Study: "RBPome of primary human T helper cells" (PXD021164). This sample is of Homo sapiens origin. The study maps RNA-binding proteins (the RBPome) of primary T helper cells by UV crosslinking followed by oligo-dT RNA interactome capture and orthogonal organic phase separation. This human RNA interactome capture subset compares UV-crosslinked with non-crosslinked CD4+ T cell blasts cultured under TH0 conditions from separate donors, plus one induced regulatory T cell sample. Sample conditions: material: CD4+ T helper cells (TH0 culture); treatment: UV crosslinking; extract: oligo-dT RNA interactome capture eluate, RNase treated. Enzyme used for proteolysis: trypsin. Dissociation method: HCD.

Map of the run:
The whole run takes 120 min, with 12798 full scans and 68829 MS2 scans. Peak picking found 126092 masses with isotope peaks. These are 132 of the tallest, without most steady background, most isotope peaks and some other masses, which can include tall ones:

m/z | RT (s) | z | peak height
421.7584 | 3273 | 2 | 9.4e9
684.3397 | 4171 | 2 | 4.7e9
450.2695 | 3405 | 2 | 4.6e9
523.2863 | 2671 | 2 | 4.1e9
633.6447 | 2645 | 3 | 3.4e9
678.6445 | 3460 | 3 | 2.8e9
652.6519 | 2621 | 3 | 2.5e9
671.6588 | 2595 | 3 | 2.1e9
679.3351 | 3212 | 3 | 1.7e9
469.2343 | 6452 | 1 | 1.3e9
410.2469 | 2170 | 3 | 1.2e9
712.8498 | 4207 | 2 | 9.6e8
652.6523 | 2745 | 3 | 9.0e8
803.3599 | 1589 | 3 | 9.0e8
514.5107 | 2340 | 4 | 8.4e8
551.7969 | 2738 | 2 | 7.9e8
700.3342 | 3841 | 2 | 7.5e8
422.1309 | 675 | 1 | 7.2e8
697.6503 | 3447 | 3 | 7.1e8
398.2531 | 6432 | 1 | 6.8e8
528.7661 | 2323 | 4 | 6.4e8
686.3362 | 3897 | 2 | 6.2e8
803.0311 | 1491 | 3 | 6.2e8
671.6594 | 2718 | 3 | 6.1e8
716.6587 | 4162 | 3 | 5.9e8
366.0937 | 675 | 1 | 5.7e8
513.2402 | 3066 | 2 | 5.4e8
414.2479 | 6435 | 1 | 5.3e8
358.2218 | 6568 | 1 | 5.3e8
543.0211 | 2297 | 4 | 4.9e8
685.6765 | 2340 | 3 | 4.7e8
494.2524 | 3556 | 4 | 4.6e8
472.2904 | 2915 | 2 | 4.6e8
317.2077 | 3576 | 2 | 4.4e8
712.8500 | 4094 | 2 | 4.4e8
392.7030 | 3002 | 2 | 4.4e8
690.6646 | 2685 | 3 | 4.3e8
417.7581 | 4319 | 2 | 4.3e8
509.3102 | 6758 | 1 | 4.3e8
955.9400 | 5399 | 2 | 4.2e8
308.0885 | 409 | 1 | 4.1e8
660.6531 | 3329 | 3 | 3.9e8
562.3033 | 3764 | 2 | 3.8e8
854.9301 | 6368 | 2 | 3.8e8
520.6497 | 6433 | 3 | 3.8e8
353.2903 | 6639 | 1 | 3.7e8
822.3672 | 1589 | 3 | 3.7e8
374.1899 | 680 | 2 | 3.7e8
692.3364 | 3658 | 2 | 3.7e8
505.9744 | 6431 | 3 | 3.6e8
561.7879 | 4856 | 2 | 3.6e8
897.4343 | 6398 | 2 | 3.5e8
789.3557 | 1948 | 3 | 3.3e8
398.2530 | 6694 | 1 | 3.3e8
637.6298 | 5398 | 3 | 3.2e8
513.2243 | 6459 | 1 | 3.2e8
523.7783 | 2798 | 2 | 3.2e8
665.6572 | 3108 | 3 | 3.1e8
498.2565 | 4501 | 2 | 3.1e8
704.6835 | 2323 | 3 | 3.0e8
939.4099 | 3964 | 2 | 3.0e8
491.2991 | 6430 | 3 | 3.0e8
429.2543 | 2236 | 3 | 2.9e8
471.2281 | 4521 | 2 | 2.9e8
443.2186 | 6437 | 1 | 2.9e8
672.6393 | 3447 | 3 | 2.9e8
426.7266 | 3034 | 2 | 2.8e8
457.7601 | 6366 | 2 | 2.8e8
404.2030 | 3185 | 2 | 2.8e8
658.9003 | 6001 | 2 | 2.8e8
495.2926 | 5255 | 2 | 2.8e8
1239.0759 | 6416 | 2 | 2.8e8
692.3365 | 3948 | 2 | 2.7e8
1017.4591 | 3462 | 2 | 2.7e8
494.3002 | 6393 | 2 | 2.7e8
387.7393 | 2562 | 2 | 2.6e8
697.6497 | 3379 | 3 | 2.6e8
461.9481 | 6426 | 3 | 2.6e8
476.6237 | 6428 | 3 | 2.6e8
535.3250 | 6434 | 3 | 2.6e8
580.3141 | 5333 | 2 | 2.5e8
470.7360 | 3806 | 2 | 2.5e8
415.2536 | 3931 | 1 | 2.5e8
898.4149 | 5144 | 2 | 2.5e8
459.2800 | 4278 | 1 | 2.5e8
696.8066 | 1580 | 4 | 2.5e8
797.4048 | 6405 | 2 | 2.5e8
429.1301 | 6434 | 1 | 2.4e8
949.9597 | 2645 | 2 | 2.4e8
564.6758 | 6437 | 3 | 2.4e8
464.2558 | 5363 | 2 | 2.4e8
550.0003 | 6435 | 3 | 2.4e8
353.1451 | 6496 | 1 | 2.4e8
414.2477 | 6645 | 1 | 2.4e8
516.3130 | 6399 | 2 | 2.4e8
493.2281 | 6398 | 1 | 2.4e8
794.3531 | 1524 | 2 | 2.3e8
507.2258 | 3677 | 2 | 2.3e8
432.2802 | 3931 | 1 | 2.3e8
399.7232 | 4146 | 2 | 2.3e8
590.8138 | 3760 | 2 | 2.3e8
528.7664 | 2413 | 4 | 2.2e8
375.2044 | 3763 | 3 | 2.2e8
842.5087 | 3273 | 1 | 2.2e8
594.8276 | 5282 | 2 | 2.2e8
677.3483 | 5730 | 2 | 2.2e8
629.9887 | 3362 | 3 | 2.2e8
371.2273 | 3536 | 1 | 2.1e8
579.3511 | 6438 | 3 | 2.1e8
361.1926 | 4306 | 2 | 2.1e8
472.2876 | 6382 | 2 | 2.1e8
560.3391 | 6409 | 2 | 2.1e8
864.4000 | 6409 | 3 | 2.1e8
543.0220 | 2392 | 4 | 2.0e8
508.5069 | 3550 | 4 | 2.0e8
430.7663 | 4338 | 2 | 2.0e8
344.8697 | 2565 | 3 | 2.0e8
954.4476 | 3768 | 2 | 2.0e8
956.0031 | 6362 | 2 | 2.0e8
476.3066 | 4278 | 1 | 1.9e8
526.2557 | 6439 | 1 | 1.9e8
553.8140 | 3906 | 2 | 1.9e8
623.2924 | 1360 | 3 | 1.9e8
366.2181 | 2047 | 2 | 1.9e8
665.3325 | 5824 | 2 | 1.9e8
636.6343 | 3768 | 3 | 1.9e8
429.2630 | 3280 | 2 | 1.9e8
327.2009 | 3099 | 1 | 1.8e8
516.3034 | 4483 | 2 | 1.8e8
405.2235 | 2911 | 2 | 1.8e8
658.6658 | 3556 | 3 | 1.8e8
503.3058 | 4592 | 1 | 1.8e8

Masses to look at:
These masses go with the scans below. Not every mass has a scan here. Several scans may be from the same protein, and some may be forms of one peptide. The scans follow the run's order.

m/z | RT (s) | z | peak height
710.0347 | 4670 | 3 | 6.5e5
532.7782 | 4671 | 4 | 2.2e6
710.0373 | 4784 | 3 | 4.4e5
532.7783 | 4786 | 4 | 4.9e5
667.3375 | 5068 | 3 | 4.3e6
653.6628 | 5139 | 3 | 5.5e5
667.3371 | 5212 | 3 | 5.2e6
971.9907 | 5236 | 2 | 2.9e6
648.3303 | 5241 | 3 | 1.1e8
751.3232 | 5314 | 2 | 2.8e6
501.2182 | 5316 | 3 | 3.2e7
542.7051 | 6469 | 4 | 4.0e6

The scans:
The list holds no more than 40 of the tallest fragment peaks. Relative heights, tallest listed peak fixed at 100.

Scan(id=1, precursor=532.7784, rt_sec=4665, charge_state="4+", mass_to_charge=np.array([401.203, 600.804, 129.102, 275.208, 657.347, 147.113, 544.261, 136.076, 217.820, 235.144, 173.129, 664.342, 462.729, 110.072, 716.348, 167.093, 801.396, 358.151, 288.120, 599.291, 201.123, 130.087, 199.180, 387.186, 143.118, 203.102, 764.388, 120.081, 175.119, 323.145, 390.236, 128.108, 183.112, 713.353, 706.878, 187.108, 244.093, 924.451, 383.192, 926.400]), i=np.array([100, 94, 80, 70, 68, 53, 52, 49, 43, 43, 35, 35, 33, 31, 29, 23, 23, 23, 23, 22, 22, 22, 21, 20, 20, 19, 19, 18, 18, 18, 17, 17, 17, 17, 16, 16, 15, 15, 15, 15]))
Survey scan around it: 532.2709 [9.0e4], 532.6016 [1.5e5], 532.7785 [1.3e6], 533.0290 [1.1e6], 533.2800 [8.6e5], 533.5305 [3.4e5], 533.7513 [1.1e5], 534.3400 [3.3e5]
Fragment ions:
ion	m/z
y1	147.113
y2	275.208
y3	390.236
y7	924.451
y7++	462.729
y8++	544.261
y9++	600.804
y10++	657.347
y11++	706.878
y12++	764.388
b2	201.123
b4	387.186
b7	716.348
y1-H2O	129.102
y1-NH3	130.087
y3-NH3++	187.108
y6-NH3	713.353
b2-H2O	183.112
a2	173.129
int(TEG)	288.120
int(H[+57.0215]Q)	323.145
int(YH[+57.0215])	358.151
int(TEGL)	401.203
int(LYH[+57.0215]Q)	599.291
imm. H	110.072
imm. Y	136.076
What it could be:
  VTEGLTDVILYH[+57.0215]QPDDKK: 65%
  VTEGLTDVILYHQPD[+57.0215]DKK: 10%
Positional isomers that this scan does not fully resolve.
Protein: Heterogeneous nuclear ribonucleoprotein Q (SYNCRIP, O60506), if the peptide is right

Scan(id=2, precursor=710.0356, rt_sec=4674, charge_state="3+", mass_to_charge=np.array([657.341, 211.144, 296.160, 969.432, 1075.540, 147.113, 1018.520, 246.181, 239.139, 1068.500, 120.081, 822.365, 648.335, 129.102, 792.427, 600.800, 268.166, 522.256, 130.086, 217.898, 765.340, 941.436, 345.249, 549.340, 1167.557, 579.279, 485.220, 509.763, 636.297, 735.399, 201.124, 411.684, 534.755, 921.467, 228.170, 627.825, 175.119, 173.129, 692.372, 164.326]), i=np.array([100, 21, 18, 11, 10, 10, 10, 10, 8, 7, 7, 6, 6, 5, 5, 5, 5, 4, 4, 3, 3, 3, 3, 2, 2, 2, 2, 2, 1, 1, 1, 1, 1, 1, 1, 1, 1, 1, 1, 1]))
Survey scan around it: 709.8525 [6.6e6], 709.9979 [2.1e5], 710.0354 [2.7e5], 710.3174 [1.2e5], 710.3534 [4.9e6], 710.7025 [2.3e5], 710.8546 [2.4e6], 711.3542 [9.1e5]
Fragment ions: no assignments
What it could be: unassigned

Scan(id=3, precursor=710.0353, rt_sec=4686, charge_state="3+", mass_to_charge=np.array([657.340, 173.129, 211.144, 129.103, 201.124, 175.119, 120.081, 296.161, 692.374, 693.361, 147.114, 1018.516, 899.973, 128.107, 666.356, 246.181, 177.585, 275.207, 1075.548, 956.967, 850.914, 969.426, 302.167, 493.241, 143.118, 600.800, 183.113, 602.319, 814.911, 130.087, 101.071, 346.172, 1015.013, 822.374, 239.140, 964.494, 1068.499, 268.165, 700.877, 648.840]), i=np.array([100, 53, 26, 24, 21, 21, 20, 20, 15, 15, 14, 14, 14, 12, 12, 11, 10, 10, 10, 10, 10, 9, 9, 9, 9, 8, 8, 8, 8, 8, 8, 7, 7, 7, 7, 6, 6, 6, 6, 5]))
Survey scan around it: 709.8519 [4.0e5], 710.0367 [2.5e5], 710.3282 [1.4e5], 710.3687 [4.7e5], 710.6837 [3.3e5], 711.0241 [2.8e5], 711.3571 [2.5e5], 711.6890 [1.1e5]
Fragment ions:
ion	m/z
y1	147.114
y2	275.207
y5	602.319
y9++	600.800
y10++	657.340
y13++	814.911
y15++	899.973
y16++	964.494
y17++	1015.013
b2	201.124
y1-H2O	129.103
y1-NH3	130.087
y10-NH3++	648.840
b2-H2O	183.113
a2	173.129
a3	302.167
imm. Q	101.071
What it could be:
  VTEGLTDVILYH[+57.0215]QPDDKK: 65%
Protein: Heterogeneous nuclear ribonucleoprotein Q (SYNCRIP, O60506), if the peptide is right

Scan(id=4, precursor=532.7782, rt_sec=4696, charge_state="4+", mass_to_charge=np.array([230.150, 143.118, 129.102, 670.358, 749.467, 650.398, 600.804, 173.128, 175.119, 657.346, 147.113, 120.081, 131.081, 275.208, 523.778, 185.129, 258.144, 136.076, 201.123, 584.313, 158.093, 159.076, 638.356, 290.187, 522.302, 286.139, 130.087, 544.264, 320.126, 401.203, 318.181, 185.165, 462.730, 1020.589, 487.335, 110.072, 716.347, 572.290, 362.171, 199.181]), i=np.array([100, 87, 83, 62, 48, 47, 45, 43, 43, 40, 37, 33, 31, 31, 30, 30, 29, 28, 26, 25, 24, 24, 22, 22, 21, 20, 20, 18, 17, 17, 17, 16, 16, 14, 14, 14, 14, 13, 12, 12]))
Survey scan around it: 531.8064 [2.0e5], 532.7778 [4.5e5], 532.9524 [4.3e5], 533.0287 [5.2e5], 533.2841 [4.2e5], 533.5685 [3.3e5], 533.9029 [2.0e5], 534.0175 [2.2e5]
Fragment ions:
ion	m/z
y1	147.113
y2	275.208
y7++	462.730
y8++	544.264
y9++	600.804
y10++	657.346
b2	201.123
b7	716.347
y1-H2O	129.102
y1-NH3	130.087
a2	173.128
int(TEGL)	401.203
imm. H	110.072
imm. Y	136.076
What it could be:
  VTEGLTDVILYH[+57.0215]QPDDKK: 25%
  VTEGLTDVILYHQPD[+57.0215]DKK: 5%
  VTEGLTDVILYHQPDD[+57.0215]KK: 5%
Positional isomers that this scan does not fully resolve.
Protein: Heterogeneous nuclear ribonucleoprotein Q (SYNCRIP, O60506), if the peptide is right

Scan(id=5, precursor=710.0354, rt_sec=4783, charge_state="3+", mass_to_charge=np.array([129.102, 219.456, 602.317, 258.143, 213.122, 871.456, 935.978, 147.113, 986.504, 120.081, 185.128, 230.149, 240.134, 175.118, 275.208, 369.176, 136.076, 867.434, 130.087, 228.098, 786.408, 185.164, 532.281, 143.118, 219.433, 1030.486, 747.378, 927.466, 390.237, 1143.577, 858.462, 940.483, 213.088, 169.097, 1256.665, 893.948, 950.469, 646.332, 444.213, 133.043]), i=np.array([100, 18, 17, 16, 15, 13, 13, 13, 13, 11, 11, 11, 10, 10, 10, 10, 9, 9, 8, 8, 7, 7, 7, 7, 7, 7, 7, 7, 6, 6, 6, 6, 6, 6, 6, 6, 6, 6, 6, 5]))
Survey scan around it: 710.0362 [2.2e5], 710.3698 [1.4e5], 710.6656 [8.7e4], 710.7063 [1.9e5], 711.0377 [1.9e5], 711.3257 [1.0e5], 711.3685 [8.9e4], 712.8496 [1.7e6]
Fragment ions:
ion	m/z
y1	147.113
y2	275.208
y3	390.237
y5	602.317
y7	867.434
y8	1030.486
y9	1143.577
y10	1256.665
y13++	786.408
y15++	871.456
y16++	935.978
y17++	986.504
b2	258.143
b4	444.213
b16++	927.466
y1-NH3	130.087
b2-H2O	240.134
b3-H2O	369.176
a1	129.102
a2	230.149
int(PD)	213.088
imm. Y	136.076
What it could be:
  [+57.0215]-VTEGLTDVILYHQPDDKK: 85%
Protein: Heterogeneous nuclear ribonucleoprotein Q (SYNCRIP, O60506)

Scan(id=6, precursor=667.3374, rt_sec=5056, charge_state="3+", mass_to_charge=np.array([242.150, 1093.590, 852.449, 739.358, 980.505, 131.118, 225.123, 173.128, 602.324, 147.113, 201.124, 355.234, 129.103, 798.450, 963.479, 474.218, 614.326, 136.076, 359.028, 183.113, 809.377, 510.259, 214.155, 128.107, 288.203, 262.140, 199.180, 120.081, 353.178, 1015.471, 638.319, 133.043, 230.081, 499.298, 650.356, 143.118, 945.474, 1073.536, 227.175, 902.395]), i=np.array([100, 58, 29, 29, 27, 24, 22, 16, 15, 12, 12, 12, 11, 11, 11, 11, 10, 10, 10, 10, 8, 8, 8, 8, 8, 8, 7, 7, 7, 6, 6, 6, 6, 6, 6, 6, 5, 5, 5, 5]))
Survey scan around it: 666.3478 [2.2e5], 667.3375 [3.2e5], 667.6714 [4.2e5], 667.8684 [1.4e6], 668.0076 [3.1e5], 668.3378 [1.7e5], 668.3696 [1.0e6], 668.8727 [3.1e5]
Fragment ions:
ion	m/z
y1	147.113
y2	262.140
y4	474.218
y7	902.395
y8	1015.471
y10++	614.326
b2	201.124
y1-H2O	129.103
b2-H2O	183.113
a2	173.128
imm. Y	136.076
What it could be:
  VTE[+57.0215]GLTDVILYHQPDDK: 20%
  VTEGLTD[+57.0215]VILYHQPDDK: 15%
Positional isomers that this scan does not fully resolve.
Protein: Heterogeneous nuclear ribonucleoprotein Q (SYNCRIP, O60506), if the peptide is right

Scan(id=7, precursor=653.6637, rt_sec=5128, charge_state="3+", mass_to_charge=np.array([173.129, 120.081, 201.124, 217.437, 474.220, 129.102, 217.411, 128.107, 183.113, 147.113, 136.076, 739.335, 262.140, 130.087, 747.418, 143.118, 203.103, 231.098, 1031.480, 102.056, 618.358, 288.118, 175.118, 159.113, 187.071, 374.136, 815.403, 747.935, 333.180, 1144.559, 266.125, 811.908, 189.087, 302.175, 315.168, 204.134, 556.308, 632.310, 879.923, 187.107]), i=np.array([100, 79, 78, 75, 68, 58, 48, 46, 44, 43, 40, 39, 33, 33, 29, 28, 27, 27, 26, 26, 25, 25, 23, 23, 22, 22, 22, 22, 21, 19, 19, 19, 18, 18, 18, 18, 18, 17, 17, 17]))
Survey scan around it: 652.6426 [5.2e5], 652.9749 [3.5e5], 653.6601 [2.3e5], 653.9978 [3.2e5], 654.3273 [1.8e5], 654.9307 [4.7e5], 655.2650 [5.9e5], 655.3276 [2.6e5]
Fragment ions: no assignments
What it could be: no peptide assigned

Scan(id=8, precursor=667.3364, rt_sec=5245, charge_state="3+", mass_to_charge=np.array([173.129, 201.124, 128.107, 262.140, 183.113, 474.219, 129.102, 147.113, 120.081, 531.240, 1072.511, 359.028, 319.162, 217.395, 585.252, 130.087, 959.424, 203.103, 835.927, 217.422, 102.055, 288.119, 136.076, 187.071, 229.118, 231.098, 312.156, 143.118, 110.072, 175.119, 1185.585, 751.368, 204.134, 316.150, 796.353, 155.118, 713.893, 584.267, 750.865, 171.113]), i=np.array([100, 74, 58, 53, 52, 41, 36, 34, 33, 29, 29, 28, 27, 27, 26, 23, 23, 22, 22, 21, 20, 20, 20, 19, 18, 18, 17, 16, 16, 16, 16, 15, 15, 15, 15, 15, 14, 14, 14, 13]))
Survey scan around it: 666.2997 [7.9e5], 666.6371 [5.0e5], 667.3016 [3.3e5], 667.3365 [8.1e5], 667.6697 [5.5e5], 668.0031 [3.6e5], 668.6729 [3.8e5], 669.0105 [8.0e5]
Against scan 5, this peptide measures about 128.10 Da lighter. Shared peaks include scan 5's y1. Shifted by that mass: scan 5's y3 to 262.140 (y2 here), y5 to 474.219 (y4 here).
Fragment ions:
ion	m/z
y1	147.113
y2	262.140
y4	474.219
y6	796.353
y7	959.424
y8	1072.511
y9	1185.585
y12++	750.865
y14++	835.927
b2	201.124
y1-H2O	129.102
y1-NH3	130.087
y5-H2O	584.267
y5-NH3	585.252
b2-H2O	183.113
b3-H2O	312.156
a2	173.129
int(GL-CO)	143.118
int(GL)	171.113
int(EG)	187.071
int(TE-CO)	203.103
int(TE)	231.098
int(TEG)	288.119
int(TDV)	316.150
imm. E	102.055
imm. H	110.072
imm. Y	136.076
y12++ isotope	751.368
What it could be:
  VTEGLTDVILYH[+57.0215]QPDDK: 75%
Protein: Heterogeneous nuclear ribonucleoprotein Q (SYNCRIP, O60506), if the peptide is right

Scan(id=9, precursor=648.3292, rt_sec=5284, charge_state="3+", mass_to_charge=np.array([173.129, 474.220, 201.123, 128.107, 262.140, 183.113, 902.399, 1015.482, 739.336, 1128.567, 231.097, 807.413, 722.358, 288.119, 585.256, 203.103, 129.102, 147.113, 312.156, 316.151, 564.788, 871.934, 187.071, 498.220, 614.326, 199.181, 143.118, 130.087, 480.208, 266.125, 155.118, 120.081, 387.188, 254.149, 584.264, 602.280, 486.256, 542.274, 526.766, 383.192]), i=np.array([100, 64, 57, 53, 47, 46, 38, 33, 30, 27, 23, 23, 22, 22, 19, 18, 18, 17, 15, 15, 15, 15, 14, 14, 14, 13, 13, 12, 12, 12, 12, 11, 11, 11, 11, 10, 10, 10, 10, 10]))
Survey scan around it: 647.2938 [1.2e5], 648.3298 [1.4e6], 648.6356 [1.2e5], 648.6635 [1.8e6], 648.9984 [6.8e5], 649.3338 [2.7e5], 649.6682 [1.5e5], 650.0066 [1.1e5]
Fragment ions:
ion	m/z
y1	147.113
y2	262.140
y4	474.220
y5	602.280
y6	739.336
y7	902.399
y8	1015.482
y9	1128.567
y9++	564.788
y10++	614.326
y12++	722.358
y14++	807.413
y15++	871.934
b2	201.123
b4	387.188
y1-H2O	129.102
y1-NH3	130.087
y5-H2O	584.264
y5-NH3	585.256
b2-H2O	183.113
b3-H2O	312.156
a2	173.129
int(EG)	187.071
int(TE-CO)	203.103
int(TE)	231.097
int(HQ)	266.125
int(TEG)	288.119
int(TDV)	316.151
int(LYHQ)	542.274
What it could be:
  VTEGLTDVILYHQPDDK: 99%
Protein: Heterogeneous nuclear ribonucleoprotein Q (SYNCRIP, O60506)

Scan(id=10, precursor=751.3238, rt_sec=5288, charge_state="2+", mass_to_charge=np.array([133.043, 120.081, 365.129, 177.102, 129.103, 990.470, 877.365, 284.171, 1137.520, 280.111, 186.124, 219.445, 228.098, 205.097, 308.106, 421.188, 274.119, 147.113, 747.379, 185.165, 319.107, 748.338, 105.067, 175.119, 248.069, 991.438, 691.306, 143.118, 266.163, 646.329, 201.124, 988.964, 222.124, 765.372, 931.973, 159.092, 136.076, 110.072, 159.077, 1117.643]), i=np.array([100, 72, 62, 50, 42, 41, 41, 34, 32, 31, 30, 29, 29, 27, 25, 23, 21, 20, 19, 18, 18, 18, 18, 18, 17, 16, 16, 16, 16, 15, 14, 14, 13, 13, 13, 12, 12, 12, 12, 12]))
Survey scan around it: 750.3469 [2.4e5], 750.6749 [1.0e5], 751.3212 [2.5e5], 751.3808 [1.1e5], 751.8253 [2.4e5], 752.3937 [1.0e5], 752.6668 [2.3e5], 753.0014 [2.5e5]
Fragment ions:
ion	m/z
y1	147.113
y2	284.171
y5	691.306
y6	877.365
y8	1137.520
b2	205.097
b3	365.129
y1-H2O	129.103
y2-H2O	266.163
a2	177.102
int(FC[+57.0215]-CO)	280.111
int(FC[+57.0215])	308.106
int(C[+57.0215]FL)	421.188
imm. H	110.072
imm. F	120.081
imm. C(cam)	133.043
imm. Y	136.076
What it could be:
  GFC[+57.0215]FLE[+57.0215]YEDHK: 50%
  GFC[+57.0215]FLEYE[+57.0215]DHK: 10%
  GFC[+57.0215]FLEYED[+57.0215]HK: 10%
Positional isomers that this scan does not fully resolve.
Protein: Heterogeneous nuclear ribonucleoprotein Q (SYNCRIP, O60506) (or a close relative), if the peptide is right

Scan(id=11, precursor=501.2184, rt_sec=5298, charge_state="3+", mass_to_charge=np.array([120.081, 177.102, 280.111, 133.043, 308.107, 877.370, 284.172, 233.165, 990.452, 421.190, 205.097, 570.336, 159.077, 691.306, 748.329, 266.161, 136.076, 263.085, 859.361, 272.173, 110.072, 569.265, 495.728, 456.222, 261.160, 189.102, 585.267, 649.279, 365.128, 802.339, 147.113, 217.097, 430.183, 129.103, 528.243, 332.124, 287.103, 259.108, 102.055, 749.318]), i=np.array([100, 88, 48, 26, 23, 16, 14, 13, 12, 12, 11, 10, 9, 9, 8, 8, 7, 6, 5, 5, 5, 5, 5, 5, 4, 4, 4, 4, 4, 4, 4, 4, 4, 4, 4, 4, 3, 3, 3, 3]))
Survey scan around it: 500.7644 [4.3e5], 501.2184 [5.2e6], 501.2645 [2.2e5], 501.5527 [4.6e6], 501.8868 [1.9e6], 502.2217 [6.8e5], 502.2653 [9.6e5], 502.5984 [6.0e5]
Fragment ions:
ion	m/z
y1	147.113
y2	284.172
y3	456.222
y4	585.267
y5	748.329
y6	877.370
y7	990.452
y7++	495.728
y8++	569.265
y9++	649.279
b2	205.097
b3	365.128
y1-H2O	129.103
y2-H2O	266.161
y6-H2O	859.361
y6-H2O++	430.183
a2	177.102
int(FL-CO)	233.165
int(FL)	261.160
int(FC[+57.0215]-CO)	280.111
int(FC[+57.0215])	308.107
int(C[+57.0215]FL)	421.190
imm. E	102.055
imm. H	110.072
imm. F	120.081
imm. C(cam)	133.043
imm. Y	136.076
What it could be:
  GFC[+57.0215]FLEYED[+57.0215]HK: 70%
Protein: Heterogeneous nuclear ribonucleoprotein Q (SYNCRIP, O60506) (or a close relative), if the peptide is right

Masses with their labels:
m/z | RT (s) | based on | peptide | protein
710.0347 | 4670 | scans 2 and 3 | VTEGLTDVILYH[+57.0215]QPDDKK (uncertain) | SYNCRIP, if the peptide is right
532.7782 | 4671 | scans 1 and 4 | VTEGLTDVILYH[+57.0215]QPDDKK (uncertain) | SYNCRIP, if the peptide is right
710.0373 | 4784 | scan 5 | [+57.0215]-VTEGLTDVILYHQPDDKK | SYNCRIP
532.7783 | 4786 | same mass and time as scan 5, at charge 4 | [+57.0215]-VTEGLTDVILYHQPDDKK | SYNCRIP
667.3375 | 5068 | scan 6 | VTE[+57.0215]GLTDVILYHQPDDK (only a guess) | SYNCRIP, if the peptide is right
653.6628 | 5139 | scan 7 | unknown | -
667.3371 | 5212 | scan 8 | VTEGLTDVILYH[+57.0215]QPDDK (uncertain) | SYNCRIP, if the peptide is right
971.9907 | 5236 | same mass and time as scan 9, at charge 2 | VTEGLTDVILYHQPDDK | SYNCRIP
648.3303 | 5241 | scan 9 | VTEGLTDVILYHQPDDK | SYNCRIP
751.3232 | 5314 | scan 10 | GFC[+57.0215]FLE[+57.0215]YEDHK (uncertain) | SYNCRIP (or a close relative), if the peptide is right
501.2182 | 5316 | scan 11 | GFC[+57.0215]FLEYED[+57.0215]HK (uncertain) | SYNCRIP (or a close relative), if the peptide is right
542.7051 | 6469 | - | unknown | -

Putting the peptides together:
- Scans 5 and 9: 2 peptides of Heterogeneous nuclear ribonucleoprotein Q (SYNCRIP, O60506). These scans cover residues 266-283 of its 623 residues. Scans 1, 3, 4, 6, 8, 10 and 11 may belong here too.